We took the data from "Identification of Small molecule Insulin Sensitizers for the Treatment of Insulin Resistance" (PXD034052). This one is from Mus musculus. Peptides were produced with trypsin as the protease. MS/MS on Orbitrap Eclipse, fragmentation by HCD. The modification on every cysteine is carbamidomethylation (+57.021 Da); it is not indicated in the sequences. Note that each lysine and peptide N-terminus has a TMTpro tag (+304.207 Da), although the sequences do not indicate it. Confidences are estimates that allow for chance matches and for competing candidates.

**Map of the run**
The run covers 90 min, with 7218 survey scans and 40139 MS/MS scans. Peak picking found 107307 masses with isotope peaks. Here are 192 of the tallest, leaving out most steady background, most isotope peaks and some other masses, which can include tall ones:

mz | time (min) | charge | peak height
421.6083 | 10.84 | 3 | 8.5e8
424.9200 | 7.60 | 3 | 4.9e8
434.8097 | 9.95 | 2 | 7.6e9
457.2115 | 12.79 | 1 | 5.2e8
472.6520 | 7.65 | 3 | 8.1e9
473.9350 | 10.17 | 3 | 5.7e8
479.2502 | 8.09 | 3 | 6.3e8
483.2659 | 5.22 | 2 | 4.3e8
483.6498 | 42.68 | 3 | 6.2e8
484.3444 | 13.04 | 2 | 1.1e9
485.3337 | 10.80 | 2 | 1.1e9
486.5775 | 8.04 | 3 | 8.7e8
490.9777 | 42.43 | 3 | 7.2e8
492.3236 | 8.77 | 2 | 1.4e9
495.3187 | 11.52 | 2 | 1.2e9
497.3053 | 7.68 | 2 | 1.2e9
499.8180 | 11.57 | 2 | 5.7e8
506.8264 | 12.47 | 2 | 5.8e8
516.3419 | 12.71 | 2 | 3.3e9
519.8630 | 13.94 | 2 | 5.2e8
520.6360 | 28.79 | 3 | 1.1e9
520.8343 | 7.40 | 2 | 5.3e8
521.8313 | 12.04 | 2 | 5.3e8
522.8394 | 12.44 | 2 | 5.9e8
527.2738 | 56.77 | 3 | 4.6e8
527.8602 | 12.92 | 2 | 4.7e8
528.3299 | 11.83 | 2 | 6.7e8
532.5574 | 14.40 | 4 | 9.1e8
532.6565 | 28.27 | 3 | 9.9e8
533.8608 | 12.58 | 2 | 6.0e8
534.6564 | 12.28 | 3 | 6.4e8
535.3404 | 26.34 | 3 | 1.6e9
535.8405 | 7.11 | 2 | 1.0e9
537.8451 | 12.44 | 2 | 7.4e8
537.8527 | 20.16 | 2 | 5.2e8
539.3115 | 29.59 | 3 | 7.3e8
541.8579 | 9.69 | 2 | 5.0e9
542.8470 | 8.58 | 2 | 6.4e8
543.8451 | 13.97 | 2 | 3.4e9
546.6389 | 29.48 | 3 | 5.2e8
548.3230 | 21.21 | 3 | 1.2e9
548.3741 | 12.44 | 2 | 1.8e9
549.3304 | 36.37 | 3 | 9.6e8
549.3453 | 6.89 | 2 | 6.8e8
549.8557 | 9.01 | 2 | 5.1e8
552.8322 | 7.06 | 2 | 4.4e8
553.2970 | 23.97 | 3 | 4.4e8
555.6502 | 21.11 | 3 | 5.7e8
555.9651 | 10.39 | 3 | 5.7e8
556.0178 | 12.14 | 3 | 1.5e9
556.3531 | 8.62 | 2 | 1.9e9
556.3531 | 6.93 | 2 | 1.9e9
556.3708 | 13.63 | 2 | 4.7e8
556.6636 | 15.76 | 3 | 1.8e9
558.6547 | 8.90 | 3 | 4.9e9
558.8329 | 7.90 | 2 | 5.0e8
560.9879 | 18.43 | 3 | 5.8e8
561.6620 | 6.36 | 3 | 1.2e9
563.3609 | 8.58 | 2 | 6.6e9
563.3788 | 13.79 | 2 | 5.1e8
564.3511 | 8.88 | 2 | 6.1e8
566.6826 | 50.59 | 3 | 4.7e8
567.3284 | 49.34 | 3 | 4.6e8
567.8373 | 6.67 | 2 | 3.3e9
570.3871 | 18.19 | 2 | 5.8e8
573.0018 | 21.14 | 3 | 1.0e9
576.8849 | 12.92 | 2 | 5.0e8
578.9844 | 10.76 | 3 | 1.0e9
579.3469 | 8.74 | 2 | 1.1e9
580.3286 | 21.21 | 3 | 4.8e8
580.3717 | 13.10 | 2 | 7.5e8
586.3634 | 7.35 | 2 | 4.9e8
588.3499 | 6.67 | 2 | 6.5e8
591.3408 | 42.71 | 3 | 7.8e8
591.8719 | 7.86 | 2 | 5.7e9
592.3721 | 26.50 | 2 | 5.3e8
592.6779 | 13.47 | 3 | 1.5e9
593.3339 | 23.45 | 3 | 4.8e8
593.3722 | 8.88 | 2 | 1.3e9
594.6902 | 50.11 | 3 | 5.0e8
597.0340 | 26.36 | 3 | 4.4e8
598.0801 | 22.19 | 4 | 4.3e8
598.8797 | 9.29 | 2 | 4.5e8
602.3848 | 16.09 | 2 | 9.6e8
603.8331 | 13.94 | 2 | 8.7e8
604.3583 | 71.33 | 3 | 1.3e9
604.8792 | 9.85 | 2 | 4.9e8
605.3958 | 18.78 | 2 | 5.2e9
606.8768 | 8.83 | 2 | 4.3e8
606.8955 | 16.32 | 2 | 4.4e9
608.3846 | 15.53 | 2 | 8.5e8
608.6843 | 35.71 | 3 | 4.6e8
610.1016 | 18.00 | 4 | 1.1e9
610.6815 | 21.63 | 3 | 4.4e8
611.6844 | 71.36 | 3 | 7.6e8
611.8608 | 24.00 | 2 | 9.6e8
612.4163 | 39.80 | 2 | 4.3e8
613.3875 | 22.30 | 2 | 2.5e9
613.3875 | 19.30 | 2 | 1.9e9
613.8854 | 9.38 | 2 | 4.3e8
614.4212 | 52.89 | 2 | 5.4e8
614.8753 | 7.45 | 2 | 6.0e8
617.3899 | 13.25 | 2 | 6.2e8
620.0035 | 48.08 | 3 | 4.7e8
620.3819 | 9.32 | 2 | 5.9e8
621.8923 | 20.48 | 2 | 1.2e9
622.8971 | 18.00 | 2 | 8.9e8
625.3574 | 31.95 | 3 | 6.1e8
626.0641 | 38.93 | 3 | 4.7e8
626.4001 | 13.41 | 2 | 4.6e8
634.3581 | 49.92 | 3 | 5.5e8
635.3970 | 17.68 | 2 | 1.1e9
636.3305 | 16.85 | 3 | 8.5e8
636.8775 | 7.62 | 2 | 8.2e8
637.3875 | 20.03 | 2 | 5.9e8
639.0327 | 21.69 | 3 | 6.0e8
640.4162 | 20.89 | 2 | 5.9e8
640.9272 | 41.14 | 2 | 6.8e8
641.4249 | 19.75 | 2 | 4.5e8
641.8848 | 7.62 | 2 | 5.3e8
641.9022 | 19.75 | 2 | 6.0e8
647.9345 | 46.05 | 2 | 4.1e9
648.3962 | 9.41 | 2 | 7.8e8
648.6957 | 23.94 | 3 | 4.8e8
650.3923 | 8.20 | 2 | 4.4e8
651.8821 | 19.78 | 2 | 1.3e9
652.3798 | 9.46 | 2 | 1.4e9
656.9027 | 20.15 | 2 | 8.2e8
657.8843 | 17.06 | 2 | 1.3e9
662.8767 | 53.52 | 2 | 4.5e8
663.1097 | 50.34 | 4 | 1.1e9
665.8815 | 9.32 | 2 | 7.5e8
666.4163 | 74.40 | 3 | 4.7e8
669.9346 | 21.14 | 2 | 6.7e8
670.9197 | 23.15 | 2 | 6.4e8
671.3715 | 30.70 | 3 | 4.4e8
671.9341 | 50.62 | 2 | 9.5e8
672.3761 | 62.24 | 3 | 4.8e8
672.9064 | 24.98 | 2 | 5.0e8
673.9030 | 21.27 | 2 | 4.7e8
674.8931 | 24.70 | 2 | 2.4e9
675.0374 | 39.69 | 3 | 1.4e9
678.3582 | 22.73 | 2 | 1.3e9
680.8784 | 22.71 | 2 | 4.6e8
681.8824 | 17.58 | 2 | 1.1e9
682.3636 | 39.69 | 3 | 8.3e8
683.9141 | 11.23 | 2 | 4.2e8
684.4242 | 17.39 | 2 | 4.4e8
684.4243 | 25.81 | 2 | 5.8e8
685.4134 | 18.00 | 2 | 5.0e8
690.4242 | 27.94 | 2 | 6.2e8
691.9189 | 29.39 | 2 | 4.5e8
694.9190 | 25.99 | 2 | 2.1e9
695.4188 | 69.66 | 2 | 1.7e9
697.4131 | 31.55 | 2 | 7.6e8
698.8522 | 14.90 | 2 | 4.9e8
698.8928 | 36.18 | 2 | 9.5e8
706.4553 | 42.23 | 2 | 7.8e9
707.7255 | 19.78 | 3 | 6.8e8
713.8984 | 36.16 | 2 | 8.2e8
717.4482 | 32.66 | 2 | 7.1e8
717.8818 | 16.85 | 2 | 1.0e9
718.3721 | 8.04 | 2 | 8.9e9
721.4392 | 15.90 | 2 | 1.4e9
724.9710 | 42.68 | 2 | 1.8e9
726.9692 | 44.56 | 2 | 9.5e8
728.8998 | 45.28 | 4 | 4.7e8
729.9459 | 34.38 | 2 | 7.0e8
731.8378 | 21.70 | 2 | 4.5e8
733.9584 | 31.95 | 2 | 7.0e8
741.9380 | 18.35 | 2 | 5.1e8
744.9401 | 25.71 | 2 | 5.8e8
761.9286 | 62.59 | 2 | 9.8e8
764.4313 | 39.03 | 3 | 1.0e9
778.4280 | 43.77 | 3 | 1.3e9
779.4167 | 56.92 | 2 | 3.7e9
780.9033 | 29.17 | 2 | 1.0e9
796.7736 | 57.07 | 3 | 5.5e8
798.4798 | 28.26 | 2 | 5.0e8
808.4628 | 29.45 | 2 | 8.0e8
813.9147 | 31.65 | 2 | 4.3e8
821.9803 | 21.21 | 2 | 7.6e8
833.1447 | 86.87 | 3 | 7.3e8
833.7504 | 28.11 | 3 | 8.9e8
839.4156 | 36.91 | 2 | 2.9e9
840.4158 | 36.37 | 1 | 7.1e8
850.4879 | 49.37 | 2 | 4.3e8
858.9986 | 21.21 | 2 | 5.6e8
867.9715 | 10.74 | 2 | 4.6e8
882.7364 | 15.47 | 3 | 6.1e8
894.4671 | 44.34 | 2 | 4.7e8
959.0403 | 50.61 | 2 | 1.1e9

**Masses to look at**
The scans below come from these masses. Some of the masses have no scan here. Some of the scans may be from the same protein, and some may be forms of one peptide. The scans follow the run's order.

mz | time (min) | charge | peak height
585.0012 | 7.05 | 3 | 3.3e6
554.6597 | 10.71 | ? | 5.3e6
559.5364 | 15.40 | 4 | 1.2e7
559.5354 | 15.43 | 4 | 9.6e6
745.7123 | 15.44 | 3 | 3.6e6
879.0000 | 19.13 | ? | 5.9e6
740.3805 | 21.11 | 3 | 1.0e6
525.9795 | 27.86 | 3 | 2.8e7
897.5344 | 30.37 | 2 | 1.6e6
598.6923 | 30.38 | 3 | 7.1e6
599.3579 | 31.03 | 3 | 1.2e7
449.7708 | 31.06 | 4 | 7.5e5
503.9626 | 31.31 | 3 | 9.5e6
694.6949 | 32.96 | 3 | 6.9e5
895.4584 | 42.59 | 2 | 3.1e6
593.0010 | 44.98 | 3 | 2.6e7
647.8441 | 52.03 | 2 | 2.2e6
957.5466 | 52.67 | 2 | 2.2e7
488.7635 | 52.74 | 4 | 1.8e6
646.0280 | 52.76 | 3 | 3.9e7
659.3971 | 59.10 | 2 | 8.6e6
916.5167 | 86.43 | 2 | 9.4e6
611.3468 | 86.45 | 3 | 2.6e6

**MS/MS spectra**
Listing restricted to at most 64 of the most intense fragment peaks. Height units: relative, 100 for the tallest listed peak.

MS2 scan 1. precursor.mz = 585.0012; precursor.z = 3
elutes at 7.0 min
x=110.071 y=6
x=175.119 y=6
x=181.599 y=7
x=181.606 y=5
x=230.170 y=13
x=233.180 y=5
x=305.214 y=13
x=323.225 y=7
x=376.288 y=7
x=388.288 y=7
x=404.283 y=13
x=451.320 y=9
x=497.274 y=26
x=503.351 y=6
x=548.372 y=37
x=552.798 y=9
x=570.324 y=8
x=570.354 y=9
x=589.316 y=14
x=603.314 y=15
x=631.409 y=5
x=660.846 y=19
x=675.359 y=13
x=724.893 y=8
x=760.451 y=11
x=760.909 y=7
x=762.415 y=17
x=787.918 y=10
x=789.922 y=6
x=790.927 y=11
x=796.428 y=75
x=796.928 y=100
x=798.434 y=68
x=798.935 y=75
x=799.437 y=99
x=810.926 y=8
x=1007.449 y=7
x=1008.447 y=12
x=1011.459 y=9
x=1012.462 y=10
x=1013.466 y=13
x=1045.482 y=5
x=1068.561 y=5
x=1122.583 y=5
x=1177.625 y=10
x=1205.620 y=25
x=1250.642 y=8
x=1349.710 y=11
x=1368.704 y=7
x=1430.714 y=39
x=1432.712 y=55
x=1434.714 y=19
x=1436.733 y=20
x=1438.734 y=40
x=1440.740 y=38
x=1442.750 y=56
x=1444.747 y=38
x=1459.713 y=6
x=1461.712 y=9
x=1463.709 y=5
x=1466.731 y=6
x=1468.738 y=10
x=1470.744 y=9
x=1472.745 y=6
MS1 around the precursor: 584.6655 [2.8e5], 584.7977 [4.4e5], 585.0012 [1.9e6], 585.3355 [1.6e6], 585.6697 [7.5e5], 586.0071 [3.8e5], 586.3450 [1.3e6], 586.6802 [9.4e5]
Candidates: unknown

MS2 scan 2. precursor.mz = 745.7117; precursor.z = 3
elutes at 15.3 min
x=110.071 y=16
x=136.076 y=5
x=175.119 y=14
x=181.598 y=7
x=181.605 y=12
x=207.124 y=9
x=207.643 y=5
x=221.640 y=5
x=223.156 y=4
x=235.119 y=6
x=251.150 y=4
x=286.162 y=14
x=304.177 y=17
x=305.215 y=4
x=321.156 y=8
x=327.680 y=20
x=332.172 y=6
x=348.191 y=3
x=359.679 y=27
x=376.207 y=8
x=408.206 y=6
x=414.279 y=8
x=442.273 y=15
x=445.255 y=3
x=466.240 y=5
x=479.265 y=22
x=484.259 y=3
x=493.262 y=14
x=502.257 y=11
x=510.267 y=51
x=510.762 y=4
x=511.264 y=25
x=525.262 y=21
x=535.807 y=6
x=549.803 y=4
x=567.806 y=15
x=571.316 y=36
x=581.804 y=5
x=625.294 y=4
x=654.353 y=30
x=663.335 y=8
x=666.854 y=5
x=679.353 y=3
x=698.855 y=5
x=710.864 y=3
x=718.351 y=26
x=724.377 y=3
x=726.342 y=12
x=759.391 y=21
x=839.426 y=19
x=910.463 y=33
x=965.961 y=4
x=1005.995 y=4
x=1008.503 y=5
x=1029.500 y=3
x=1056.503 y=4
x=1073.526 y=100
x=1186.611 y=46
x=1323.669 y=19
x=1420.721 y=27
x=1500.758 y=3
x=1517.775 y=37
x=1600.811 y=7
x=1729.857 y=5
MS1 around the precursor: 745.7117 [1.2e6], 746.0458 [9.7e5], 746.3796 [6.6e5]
Candidates:
* HEM(+15.99)PPHIYAITDTAYR, 99%
From: Myosin-9 (Myh9, Q8VDD5)
Interpreted peaks: 175.119 (y1+), 510.267 (y4+), 625.294 (y5+), 726.342 (y6+), 839.426 (y7+), 910.463 (y8+), 1073.526 (y9+), 1186.611 (y10+), 1323.669 (y11+), 1420.721 (y12+), 710.864 (y12++), 1517.775 (y13+), 759.391 (y13++), 442.273 (b1+), 221.640 (b1++), 571.316 (b2+), 286.162 (b2++), 718.351 (b3+), 359.679 (b3++), 408.206 (b4++), 525.262 (b6++), 581.804 (b7++), 663.335 (b8++), 698.855 (b9++), 321.156 (y2-NH3+), 1056.503 (y9-NH3+), 1500.758 (y13-NH3+), 1600.811 (y14-CH4SO+), 1729.857 (y15-CH4SO+), 654.353 (b3-CH4SO+), 414.279 (a1+), 724.377 (prec-CH4SO+++), 207.124 (int(PH-CO)), 223.156 (int(HI-CO)), 235.119 (int(PH)), 251.150 (int(HI)), 332.172 (int(PPH)), 348.191 (int(IYA)), 445.255 (int(PPHI)), 511.264 (int(PHIY)), 679.353 (int(PPHIYA)), 110.071 (immonium H), 136.076 (immonium Y), 305.215 (whole tag)

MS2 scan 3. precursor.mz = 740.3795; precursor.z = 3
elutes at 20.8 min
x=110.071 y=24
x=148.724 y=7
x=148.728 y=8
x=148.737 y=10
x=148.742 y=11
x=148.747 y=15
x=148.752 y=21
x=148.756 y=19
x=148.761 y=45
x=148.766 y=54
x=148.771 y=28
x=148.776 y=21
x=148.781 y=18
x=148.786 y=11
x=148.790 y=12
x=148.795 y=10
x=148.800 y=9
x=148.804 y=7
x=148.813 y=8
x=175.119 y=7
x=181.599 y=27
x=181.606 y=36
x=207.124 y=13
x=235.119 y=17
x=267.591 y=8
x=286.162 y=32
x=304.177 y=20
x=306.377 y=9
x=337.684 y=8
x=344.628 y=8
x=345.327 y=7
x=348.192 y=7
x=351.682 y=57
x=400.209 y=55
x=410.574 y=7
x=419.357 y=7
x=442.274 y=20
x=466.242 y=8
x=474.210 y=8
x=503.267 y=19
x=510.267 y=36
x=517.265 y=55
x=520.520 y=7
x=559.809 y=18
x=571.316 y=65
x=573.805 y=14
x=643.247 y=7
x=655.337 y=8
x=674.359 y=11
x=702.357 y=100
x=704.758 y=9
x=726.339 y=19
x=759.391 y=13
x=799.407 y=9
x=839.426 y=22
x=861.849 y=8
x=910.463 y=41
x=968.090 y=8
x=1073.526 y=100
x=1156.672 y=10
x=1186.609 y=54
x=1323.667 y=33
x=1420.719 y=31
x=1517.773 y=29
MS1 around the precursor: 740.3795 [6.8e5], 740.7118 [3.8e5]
Compared with scan 2, the neutral mass is about 16.00 Da lighter. Recurring here: scan 2's y7+, y8+, y9+, y10+, y11+, y12+, y13+ and y13++. Moved by the same mass, divided by the ion's charge: scan 2's b3+ to 702.357, b3++ to 351.682, b4++ to 400.209, b6++ to 517.265, b7++ to 573.805.
Candidates:
* HEMPPHIYAITDTAYR, 99%
From: Myosin-9 (Myh9, Q8VDD5)
Interpreted peaks: 175.119 (y1+), 510.267 (y4+), 726.339 (y6+), 839.426 (y7+), 910.463 (y8+), 1073.526 (y9+), 1186.609 (y10+), 1323.667 (y11+), 1420.719 (y12+), 1517.773 (y13+), 759.391 (y13++), 442.274 (b1+), 571.316 (b2+), 286.162 (b2++), 702.357 (b3+), 351.682 (b3++), 799.407 (b4+), 400.209 (b4++), 517.265 (b6++), 573.805 (b7++), 655.337 (b8++), 674.359 (a3+), 207.124 (int(PH-CO)), 235.119 (int(PH)), 348.192 (int(IYA)), 110.071 (immonium H)

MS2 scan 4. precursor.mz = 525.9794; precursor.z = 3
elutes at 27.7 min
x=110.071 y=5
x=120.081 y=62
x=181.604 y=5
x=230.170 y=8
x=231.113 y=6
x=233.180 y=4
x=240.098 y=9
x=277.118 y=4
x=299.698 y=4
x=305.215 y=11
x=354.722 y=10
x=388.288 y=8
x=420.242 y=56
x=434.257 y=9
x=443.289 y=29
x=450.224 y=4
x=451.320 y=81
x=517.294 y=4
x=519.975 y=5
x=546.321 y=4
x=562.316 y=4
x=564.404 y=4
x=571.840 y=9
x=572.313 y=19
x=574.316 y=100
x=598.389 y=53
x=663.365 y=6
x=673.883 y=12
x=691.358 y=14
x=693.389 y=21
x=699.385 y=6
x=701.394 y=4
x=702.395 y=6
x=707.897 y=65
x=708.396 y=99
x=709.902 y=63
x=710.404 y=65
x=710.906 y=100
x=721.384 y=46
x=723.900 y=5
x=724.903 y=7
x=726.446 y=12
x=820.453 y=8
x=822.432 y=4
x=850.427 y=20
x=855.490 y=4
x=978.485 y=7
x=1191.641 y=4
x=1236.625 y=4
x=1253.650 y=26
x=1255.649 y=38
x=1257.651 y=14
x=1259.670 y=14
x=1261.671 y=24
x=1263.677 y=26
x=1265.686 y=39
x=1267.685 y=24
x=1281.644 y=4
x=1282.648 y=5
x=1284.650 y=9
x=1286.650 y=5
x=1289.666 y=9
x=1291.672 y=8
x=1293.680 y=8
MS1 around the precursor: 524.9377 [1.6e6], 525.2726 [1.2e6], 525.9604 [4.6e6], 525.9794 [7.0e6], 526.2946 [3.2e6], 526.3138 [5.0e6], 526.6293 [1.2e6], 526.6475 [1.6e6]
Candidates: no peptide assigned

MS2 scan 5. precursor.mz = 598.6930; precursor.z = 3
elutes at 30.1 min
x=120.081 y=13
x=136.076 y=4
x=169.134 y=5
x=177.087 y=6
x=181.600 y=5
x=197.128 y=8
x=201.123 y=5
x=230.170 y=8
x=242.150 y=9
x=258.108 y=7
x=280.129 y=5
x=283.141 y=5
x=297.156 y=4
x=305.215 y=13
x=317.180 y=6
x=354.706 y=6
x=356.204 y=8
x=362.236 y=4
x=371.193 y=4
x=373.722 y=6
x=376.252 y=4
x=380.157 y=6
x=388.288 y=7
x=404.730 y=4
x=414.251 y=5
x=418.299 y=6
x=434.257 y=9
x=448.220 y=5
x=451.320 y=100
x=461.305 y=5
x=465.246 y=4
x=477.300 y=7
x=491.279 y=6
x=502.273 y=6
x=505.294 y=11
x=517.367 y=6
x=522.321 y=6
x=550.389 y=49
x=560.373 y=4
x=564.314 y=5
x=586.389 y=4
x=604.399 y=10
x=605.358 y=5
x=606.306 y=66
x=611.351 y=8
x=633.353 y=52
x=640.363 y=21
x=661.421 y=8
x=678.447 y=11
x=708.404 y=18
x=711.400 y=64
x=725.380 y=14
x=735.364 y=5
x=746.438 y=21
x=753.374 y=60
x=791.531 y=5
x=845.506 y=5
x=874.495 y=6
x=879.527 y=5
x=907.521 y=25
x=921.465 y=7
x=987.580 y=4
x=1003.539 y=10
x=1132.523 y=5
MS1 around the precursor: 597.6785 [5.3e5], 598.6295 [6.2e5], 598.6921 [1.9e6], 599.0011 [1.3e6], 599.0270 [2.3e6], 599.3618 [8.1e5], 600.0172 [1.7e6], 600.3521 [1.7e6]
Candidates:
* EAQLQELQVK, 99%
From: Myosin-9 (Myh9, Q8VDD5)
Interpreted peaks: 451.320 (y1+), 550.389 (y2+), 678.447 (y3+), 791.531 (y4+), 434.257 (b1+), 505.294 (b2+), 633.353 (b3+), 746.438 (b4+), 874.495 (b5+), 1003.539 (b6+), 661.421 (y3-NH3+), 477.300 (a2+), 605.358 (a3+), 371.193 (int(LQE)), 305.215 (whole tag)

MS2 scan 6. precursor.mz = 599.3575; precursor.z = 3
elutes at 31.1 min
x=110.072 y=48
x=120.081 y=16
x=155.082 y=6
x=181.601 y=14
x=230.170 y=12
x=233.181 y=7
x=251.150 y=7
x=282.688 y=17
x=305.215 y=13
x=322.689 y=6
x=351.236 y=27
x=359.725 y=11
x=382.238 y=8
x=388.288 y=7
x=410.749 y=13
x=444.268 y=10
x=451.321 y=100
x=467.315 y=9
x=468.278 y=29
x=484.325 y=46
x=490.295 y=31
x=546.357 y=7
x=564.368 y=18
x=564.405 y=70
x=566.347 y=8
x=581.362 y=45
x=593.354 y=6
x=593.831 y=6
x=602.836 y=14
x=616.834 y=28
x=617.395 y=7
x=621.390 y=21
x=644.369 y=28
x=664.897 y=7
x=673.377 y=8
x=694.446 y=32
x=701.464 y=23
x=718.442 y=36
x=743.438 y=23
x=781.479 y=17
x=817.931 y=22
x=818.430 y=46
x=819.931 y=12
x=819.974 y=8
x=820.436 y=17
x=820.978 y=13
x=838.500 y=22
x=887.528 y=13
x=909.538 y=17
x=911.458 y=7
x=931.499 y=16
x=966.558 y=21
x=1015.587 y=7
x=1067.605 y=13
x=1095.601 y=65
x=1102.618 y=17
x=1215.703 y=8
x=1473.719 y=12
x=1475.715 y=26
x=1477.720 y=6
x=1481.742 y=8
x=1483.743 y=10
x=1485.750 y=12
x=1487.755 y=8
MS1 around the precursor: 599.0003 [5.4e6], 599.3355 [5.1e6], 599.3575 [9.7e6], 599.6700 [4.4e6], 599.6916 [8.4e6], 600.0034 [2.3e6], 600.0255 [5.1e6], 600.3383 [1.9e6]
Candidates:
* YLLSGAGEHLK, 99%
From: Myosin-9 (Myh9, Q8VDD5)
Interpreted peaks: 451.321 (y1+), 564.405 (y2+), 701.464 (y3+), 351.236 (y3++), 887.528 (y5+), 444.268 (y5++), 1015.587 (y7+), 1102.618 (y8+), 1215.703 (y9+), 664.897 (y10++), 468.278 (b1+), 581.362 (b2+), 694.446 (b3+), 781.479 (b4+), 838.500 (b5+), 909.538 (b6+), 966.558 (b7+), 1095.601 (b8+), 616.834 (b9++), 673.377 (b10++), 1067.605 (a8+), 593.354 (prec-H2O+++), 251.150 (int(HL)), 110.072 (immonium H), 305.215 (whole tag)

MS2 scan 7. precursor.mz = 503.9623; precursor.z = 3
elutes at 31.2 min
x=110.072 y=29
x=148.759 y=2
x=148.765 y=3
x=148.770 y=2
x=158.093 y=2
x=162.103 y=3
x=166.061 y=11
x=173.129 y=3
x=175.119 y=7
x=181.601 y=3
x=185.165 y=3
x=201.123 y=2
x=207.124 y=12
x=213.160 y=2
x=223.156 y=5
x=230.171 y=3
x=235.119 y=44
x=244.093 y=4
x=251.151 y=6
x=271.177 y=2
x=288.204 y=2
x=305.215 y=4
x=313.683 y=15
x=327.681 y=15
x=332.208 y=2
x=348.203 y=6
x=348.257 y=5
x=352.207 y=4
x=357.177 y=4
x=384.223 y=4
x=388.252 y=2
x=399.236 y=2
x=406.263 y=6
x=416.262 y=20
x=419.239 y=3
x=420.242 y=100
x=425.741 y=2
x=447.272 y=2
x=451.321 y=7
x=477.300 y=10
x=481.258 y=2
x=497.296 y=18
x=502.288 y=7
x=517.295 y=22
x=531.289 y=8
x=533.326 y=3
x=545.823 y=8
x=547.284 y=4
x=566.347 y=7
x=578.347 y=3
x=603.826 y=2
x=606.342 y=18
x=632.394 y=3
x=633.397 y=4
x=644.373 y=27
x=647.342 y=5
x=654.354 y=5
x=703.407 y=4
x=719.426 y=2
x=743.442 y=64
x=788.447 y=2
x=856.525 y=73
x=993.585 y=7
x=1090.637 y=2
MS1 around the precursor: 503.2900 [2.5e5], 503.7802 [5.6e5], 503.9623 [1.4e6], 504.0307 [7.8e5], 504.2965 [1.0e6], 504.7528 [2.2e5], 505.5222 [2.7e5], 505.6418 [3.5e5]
Candidates:
* DPHLVLDQLR, 99%
From: Myosin-9 (Myh9, Q8VDD5) (or a close relative)
Interpreted peaks: 175.119 (y1+), 288.204 (y2+), 416.262 (y3+), 531.289 (y4+), 644.373 (y5+), 743.442 (y6+), 856.525 (y7+), 993.585 (y8+), 497.296 (y8++), 1090.637 (y9+), 545.823 (y9++), 420.242 (b1+), 517.295 (b2+), 654.354 (b3+), 327.681 (b3++), 384.223 (b4++), 158.093 (y1-NH3+), 271.177 (y2-NH3+), 399.236 (y3-NH3+), 313.683 (y5-H2O++), 185.165 (int(LV-CO)), 207.124 (int(PH-CO)), 213.160 (int(LV)), 223.156 (int(HL-CO)), 235.119 (int(PH)), 244.093 (int(DQ)), 251.151 (int(HL)), 348.203 (int(PHL)), 357.177 (int(LDQ)), 447.272 (int(PHLV)), 110.072 (immonium H), 305.215 (whole tag)

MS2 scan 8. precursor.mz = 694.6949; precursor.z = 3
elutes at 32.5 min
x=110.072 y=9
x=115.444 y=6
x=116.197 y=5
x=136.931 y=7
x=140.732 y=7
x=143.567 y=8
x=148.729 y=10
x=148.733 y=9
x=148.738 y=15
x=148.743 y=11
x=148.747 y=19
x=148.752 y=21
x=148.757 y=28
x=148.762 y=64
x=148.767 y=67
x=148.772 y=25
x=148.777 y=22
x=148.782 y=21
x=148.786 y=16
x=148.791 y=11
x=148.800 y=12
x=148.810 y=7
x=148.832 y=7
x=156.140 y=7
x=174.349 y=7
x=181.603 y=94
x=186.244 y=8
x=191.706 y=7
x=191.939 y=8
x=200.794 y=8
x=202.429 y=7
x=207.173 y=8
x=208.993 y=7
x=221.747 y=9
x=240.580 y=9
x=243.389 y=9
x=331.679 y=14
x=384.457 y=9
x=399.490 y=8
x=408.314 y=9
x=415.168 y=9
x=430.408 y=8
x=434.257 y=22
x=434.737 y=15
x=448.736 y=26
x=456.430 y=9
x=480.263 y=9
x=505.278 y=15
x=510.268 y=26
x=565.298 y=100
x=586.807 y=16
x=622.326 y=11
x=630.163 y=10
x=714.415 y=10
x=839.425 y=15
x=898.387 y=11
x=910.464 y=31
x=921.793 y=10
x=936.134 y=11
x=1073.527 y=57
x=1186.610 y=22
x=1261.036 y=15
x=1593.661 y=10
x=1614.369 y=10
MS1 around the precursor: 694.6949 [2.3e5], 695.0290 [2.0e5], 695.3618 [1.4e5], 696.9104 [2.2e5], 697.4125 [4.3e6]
Relative to scan 3, this peptide measures about 137.05 Da lighter. Recurring here: that scan's y4+, y7+, y8+, y9+ and y10+. Shifted by that mass, divided by the ion's charge: that scan's b2+ to 434.257 (b1+ here), b3+ to 565.298 (b2+ here), b6++ to 448.736 (b5++ here), b7++ to 505.278 (b6++ here), b8++ to 586.807 (b7++ here).
Candidates:
* EMPPHIYAITDTAYR, 99%
From: Myosin-9 (Myh9, Q8VDD5)
Interpreted peaks: 510.268 (y4+), 839.425 (y7+), 910.464 (y8+), 1073.527 (y9+), 1186.610 (y10+), 434.257 (b1+), 565.298 (b2+), 448.736 (b5++), 505.278 (b6++), 586.807 (b7++), 622.326 (b8++), 110.072 (immonium H)

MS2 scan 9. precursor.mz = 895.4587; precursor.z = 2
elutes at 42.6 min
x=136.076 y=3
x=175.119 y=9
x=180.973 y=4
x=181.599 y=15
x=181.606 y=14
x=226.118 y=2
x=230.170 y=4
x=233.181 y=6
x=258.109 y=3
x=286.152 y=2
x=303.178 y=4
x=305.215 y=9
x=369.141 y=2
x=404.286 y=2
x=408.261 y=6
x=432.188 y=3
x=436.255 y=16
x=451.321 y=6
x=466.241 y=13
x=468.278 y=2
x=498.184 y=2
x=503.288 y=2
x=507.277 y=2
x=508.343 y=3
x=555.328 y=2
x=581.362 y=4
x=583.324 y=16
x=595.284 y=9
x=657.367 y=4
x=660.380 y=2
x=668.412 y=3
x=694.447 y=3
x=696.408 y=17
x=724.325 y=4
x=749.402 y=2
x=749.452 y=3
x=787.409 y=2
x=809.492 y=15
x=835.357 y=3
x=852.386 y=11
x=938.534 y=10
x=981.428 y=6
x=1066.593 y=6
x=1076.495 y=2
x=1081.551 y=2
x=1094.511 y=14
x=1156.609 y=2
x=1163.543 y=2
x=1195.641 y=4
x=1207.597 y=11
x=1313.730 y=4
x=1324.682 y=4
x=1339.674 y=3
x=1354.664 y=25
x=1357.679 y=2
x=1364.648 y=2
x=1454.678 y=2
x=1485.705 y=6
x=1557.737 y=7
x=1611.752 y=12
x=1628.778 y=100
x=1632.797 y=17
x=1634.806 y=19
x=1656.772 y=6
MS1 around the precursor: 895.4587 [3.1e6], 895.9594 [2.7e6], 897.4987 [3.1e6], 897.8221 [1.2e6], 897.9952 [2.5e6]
Candidates:
* MFILEQEEYQR, 99%
From: Myosin-9 (Myh9, Q8VDD5) (or a close relative)
Interpreted peaks: 175.119 (y1+), 303.178 (y2+), 466.241 (y3+), 595.284 (y4+), 724.325 (y5+), 852.386 (y6+), 981.428 (y7+), 1094.511 (y8+), 1207.597 (y9+), 1354.664 (y10+), 436.255 (b1+), 583.324 (b2+), 696.408 (b3+), 809.492 (b4+), 938.534 (b5+), 1066.593 (b6+), 1195.641 (b7+), 1324.682 (b8+), 286.152 (y2-NH3+), 835.357 (y6-NH3+), 1076.495 (y8-H2O+), 408.261 (a1+), 555.328 (a2+), 668.412 (a3+), 258.109 (int(EQ)), 503.288 (int(FILE)), 136.076 (immonium Y), 305.215 (whole tag)

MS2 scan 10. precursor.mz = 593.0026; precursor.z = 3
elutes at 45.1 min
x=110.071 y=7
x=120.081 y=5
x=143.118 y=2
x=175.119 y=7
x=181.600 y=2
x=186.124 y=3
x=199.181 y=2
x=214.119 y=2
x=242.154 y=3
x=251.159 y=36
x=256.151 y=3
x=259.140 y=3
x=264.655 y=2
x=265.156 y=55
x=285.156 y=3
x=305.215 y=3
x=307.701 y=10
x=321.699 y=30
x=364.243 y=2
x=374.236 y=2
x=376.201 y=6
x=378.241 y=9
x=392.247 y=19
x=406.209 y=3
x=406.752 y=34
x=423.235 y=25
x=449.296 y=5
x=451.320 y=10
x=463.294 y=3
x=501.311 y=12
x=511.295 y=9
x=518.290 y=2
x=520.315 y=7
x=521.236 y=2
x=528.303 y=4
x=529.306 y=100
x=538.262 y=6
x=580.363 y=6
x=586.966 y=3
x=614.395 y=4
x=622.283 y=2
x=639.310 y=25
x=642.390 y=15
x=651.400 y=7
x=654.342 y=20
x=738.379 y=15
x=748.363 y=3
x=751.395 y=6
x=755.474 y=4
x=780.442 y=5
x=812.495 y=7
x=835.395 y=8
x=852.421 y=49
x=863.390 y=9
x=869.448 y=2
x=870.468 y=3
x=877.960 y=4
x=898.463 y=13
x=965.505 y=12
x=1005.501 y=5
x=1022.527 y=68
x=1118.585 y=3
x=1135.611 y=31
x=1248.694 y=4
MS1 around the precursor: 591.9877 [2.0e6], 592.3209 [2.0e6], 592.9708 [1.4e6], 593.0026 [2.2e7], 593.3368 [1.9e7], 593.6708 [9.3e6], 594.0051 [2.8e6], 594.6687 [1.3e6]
Candidates:
* SHLLGINVTDFTR, 99%
From: Myosin-9 (Myh9, Q8VDD5)
Interpreted peaks: 175.119 (y1+), 423.235 (y3+), 538.262 (y4+), 639.310 (y5+), 738.379 (y6+), 852.421 (y7+), 965.505 (y8+), 1022.527 (y9+), 1135.611 (y10+), 1248.694 (y11+), 392.247 (b1+), 529.306 (b2+), 265.156 (b2++), 642.390 (b3+), 321.699 (b3++), 755.474 (b4+), 378.241 (b4++), 812.495 (b5+), 406.752 (b5++), 463.294 (b6++), 520.315 (b7++), 259.140 (y2-NH3+), 406.209 (y3-NH3+), 521.236 (y4-NH3+), 622.283 (y5-NH3+), 835.395 (y7-NH3+), 1005.501 (y9-NH3+), 1118.585 (y10-NH3+), 511.295 (b2-H2O+), 256.151 (b2-H2O++), 501.311 (a2+), 614.395 (a3+), 186.124 (int(NV-CO)), 214.119 (int(NV)), 285.156 (int(GIN)), 110.071 (immonium H), 120.081 (immonium F), 305.215 (whole tag)

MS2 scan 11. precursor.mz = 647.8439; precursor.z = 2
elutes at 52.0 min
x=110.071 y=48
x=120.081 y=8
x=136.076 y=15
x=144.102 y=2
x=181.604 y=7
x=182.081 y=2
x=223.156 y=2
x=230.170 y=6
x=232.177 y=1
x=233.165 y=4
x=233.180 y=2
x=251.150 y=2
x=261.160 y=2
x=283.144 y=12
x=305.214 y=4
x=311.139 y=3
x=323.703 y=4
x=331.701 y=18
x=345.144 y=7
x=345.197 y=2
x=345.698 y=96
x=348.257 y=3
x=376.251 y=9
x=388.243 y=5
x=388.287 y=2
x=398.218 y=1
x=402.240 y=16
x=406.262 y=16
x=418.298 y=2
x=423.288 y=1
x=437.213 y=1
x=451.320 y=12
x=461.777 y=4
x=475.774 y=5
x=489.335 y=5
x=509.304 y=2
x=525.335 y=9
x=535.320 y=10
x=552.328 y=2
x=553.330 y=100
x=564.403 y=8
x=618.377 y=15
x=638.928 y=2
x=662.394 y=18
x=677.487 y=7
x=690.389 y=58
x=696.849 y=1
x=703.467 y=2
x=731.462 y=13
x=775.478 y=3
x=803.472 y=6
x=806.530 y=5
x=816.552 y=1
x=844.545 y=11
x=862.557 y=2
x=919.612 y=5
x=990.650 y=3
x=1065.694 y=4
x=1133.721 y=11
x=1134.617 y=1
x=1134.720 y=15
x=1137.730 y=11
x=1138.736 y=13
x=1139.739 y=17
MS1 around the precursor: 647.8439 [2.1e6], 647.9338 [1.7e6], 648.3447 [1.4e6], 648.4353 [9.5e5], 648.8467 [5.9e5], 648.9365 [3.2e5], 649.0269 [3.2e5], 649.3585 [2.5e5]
Candidates:
* TFHIFYY, 98%
From: Myosin-9 (Myh9, Q8VDD5) (or a close relative)
Interpreted peaks: 182.081 (y1+), 345.144 (y2+), 406.262 (b1+), 553.330 (b2+), 690.389 (b3+), 803.472 (b4+), 402.240 (b4++), 475.774 (b5++), 535.320 (b2-H2O+), 525.335 (a2+), 662.394 (a3+), 775.478 (a4+), 223.156 (int(HI-CO)), 233.165 (int(IF-CO)), 251.150 (int(HI)), 261.160 (int(IF)), 283.144 (int(FY-CO)), 311.139 (int(FY)), 398.218 (int(FHI)), 110.071 (immonium H), 120.081 (immonium F), 136.076 (immonium Y), 305.214 (whole tag)

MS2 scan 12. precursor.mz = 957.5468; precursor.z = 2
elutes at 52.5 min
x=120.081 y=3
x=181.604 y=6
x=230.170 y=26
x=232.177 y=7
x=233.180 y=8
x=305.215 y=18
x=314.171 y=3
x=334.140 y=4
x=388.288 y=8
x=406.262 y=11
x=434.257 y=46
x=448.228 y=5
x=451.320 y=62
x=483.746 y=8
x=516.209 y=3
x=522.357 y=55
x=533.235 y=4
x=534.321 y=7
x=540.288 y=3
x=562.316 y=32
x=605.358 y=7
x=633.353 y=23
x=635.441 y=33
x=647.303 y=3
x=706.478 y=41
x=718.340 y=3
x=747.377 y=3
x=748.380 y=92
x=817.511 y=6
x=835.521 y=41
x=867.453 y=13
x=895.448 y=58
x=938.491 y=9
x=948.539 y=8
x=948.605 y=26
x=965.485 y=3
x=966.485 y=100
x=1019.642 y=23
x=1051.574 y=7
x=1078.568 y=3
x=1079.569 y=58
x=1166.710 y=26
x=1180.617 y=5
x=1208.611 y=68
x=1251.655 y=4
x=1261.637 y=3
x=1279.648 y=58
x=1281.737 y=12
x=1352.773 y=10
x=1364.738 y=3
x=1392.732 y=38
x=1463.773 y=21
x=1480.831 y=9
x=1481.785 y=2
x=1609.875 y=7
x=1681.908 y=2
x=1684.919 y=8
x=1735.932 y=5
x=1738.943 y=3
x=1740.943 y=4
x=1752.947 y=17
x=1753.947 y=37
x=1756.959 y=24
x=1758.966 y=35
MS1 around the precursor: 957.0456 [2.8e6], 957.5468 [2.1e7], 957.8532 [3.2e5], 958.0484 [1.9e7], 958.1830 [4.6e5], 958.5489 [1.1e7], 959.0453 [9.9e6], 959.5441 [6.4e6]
Candidates:
* EQADFAIEALAK, 80%
* EQADFALEALAK, 20%
Leucine and isoleucine cannot be told apart here.
From: Myosin-9 (Myh9, Q8VDD5) (or a close relative)
Interpreted peaks (best match): 451.320 (y1+), 522.357 (y2+), 635.441 (y3+), 706.478 (y4+), 835.521 (y5+), 948.605 (y6+), 1019.642 (y7+), 1166.710 (y8+), 1281.737 (y9+), 1352.773 (y10+), 1480.831 (y11+), 434.257 (b1+), 562.316 (b2+), 633.353 (b3+), 748.380 (b4+), 895.448 (b5+), 966.485 (b6+), 1079.569 (b7+), 1208.611 (b8+), 1279.648 (b9+), 1392.732 (b10+), 1463.773 (b11+), 817.511 (y5-H2O+), 1261.637 (b9-H2O+), 406.262 (a1+), 534.321 (a2+), 605.358 (a3+), 867.453 (a5+), 938.491 (a6+), 1051.574 (a7+), 1180.617 (a8+), 1251.655 (a9+), 1364.738 (a10+), 948.539 (prec-H2O++), 314.171 (int(AIE)), 334.140 (int(ADF)), 120.081 (immonium F), 305.215 (whole tag)

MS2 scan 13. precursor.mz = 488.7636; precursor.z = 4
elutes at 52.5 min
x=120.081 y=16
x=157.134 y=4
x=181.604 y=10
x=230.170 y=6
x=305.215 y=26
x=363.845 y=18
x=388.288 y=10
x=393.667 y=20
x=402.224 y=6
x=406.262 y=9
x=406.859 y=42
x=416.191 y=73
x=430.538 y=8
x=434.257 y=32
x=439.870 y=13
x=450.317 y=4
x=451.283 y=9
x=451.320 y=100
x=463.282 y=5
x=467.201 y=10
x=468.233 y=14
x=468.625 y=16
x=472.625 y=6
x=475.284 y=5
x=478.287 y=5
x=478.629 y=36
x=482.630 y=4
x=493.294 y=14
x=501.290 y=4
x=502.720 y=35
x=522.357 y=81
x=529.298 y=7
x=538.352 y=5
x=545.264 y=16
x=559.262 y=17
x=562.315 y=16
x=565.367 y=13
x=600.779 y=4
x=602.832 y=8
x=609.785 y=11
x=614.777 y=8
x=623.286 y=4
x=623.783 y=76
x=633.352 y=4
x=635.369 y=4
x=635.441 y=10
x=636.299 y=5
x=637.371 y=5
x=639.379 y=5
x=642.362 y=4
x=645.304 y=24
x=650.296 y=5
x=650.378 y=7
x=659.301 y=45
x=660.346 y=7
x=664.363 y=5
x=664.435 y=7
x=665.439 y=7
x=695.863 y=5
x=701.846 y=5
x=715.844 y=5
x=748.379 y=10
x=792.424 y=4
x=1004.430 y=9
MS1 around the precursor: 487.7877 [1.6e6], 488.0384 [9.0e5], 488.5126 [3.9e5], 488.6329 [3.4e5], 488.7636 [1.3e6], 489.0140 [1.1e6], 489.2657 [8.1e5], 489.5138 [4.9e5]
Candidates: unassigned

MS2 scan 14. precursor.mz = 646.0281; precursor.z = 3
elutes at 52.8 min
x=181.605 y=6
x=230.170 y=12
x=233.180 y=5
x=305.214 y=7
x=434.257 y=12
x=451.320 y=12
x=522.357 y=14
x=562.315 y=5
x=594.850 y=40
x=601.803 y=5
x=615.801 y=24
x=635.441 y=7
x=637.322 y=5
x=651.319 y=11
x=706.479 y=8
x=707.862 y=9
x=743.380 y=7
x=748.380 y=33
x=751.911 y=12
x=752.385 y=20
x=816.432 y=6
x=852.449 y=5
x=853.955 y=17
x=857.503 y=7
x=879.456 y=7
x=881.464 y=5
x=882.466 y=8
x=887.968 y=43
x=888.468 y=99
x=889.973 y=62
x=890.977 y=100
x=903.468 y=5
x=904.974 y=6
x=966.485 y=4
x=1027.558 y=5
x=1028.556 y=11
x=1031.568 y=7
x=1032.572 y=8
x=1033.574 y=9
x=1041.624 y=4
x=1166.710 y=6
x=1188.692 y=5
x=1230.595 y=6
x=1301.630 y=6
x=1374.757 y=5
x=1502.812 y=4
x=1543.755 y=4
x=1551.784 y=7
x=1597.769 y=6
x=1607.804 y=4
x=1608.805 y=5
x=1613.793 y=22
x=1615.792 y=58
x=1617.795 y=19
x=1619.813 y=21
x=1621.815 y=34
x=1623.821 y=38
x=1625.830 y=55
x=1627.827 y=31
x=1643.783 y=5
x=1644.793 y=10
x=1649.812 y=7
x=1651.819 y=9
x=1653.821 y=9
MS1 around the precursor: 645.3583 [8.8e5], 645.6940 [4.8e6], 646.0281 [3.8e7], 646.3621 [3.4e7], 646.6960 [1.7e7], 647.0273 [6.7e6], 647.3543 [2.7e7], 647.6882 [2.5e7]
Candidates:
* EQADFAIEALAK with a sodium ion in place of a proton (+21.982 Da) (unlocalised), 65%
* EQADFALEALAK and a sodium ion in place of a proton (+21.982 Da), position not fixed by the fragments, 25%
Leucine and isoleucine cannot be told apart here.
From: Myosin-9 (Myh9, Q8VDD5) (or a close relative)
Interpreted peaks (best match): 451.320 (y1+), 522.357 (y2+), 635.441 (y3+), 706.479 (y4+), 857.503 (y5+), 1041.624 (y7+), 1188.692 (y8+), 594.850 (y8++), 1374.757 (y10+), 1502.812 (y11+), 751.911 (y11++), 434.257 (b1+), 562.315 (b2+), 748.380 (b4+), 966.485 (b6+), 1230.595 (b8+), 1301.630 (b9+), 305.214 (whole tag)

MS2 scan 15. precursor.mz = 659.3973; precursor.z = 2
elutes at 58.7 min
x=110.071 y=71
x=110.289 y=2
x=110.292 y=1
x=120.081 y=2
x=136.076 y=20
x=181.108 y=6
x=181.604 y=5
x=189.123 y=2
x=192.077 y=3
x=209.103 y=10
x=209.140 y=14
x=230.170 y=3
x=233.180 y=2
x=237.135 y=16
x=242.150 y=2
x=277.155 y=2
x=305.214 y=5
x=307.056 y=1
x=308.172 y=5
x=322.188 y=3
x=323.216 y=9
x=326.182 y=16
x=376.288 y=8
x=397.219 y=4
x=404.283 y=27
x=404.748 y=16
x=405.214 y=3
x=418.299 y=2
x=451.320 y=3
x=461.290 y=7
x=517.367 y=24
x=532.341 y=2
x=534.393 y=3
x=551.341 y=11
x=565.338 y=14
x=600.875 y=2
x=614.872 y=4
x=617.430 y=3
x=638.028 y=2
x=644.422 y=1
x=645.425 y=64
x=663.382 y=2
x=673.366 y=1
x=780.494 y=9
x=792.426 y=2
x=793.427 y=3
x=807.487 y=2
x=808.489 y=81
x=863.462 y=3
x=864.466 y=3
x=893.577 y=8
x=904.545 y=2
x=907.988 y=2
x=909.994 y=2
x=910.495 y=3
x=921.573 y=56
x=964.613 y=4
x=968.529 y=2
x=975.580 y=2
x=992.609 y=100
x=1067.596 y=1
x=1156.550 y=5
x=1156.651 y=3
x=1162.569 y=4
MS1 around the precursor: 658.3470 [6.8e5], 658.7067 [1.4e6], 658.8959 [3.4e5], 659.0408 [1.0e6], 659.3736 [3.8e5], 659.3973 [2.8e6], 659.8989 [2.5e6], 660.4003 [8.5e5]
Candidates:
* VIQYLAHVA, 99%
From: Myosin-9 (Myh9, Q8VDD5) (or a close relative)
Interpreted peaks: 189.123 (y2+), 326.182 (y3+), 397.219 (y4+), 673.366 (y6+), 404.283 (b1+), 517.367 (b2+), 645.425 (b3+), 808.489 (b4+), 921.573 (b5+), 992.609 (b6+), 565.338 (b7++), 614.872 (b8++), 308.172 (y3-H2O+), 904.545 (b5-NH3+), 975.580 (b6-NH3+), 376.288 (a1+), 617.430 (a3+), 780.494 (a4+), 893.577 (a5+), 964.613 (a6+), 181.108 (int(AH-CO)), 209.103 (int(AH)), 209.140 (int(HV-CO)), 237.135 (int(HV)), 242.150 (int(IQ)), 277.155 (int(YL)), 322.188 (int(LAH)), 405.214 (int(IQY)), 110.071 (immonium H), 136.076 (immonium Y), 305.214 (whole tag)

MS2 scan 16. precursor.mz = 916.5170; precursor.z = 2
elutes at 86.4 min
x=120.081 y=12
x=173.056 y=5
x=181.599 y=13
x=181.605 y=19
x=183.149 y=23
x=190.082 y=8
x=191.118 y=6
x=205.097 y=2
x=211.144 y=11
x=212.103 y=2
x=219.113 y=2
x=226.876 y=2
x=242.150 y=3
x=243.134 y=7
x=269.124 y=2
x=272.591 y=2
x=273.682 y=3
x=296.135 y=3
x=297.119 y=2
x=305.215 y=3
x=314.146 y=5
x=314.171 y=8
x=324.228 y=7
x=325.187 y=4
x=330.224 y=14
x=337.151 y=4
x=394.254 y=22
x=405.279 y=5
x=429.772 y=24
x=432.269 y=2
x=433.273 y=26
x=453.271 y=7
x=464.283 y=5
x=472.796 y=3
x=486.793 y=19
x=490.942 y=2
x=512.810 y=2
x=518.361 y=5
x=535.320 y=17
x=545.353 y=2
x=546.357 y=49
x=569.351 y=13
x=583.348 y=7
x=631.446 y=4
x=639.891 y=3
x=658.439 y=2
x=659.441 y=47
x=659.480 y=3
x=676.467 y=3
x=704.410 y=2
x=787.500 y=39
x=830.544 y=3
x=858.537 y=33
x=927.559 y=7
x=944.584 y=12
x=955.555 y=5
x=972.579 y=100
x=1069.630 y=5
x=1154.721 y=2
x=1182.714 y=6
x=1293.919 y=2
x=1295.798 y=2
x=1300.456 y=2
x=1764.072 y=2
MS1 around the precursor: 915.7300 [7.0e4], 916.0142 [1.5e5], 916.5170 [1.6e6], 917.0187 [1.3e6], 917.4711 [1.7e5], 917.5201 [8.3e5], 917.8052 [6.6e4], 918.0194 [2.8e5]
Candidates:
* QLLQANPILEAFGN, 90%
* QIIQANPLLEAFGN, 5%
Leucine and isoleucine cannot be told apart here.
From: Myosin-9 (Myh9, Q8VDD5) (or a close relative)
Interpreted peaks (best match): 190.082 (y2+), 337.151 (y3+), 433.273 (b1+), 546.357 (b2+), 659.441 (b3+), 787.500 (b4+), 858.537 (b5+), 972.579 (b6+), 1069.630 (b7+), 1182.714 (b8+), 1295.798 (b9+), 173.056 (y2-NH3+), 955.555 (b6-NH3+), 405.279 (a1+), 518.361 (a2+), 631.446 (a3+), 830.544 (a5+), 944.584 (a6+), 1154.721 (a8+), 183.149 (int(PI-CO)), 191.118 (int(AF-CO)), 205.097 (int(FG)), 211.144 (int(PI)), 212.103 (int(NP)), 219.113 (int(AF)), 242.150 (int(LQ)), 243.134 (int(LE)), 314.146 (int(QAN)), 314.171 (int(LEA)), 324.228 (int(PIL)), 325.187 (int(NPI)), 453.271 (int(PILE)), 120.081 (immonium F), 305.215 (whole tag)

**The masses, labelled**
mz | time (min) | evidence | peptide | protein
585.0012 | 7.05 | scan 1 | no label | -
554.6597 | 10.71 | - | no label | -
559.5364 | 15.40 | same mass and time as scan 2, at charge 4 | HEM(+15.99)PPHIYAITDTAYR | Myh9
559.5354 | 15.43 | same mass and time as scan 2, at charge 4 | HEM(+15.99)PPHIYAITDTAYR | Myh9
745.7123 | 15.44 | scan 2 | HEM(+15.99)PPHIYAITDTAYR | Myh9
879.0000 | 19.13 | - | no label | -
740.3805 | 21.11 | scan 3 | HEMPPHIYAITDTAYR | Myh9
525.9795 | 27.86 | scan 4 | no label | -
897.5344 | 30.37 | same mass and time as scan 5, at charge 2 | EAQLQELQVK | Myh9
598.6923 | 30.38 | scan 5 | EAQLQELQVK | Myh9
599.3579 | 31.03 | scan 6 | YLLSGAGEHLK | Myh9
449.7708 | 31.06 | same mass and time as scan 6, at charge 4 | YLLSGAGEHLK | Myh9
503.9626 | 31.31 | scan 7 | DPHLVLDQLR | Myh9 (or a close relative)
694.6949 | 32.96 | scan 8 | EMPPHIYAITDTAYR | Myh9
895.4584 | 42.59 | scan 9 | MFILEQEEYQR | Myh9 (or a close relative)
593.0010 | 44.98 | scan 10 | SHLLGINVTDFTR | Myh9
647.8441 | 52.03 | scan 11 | TFHIFYY | Myh9 (or a close relative)
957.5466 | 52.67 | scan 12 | EQADFAIEALAK (I or L uncertain) | Myh9 (or a close relative)
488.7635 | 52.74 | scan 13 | no label | -
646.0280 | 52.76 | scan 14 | EQADFAIEALAK plus a sodium ion in place of a proton (+21.982 Da), site not determined (I or L uncertain) | Myh9 (or a close relative)
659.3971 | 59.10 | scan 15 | VIQYLAHVA | Myh9 (or a close relative)
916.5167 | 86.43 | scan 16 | QLLQANPILEAFGN | Myh9 (or a close relative)
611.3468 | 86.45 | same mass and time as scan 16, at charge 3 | QLLQANPILEAFGN | Myh9 (or a close relative)

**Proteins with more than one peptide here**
- Scans 2, 3, 5, 6, 7, 8, 9, 10, 11, 12, 14, 15 and 16: 11 peptides of Myosin-9 (Myh9, Q8VDD5). These scans cover residues 144-159, 187-195, 210-223, 273-289, 375-387, 408-419, 484-494, 684-693 and 1251-1260 of its 1960 residues. 6 of the peptides could also come from a close relative.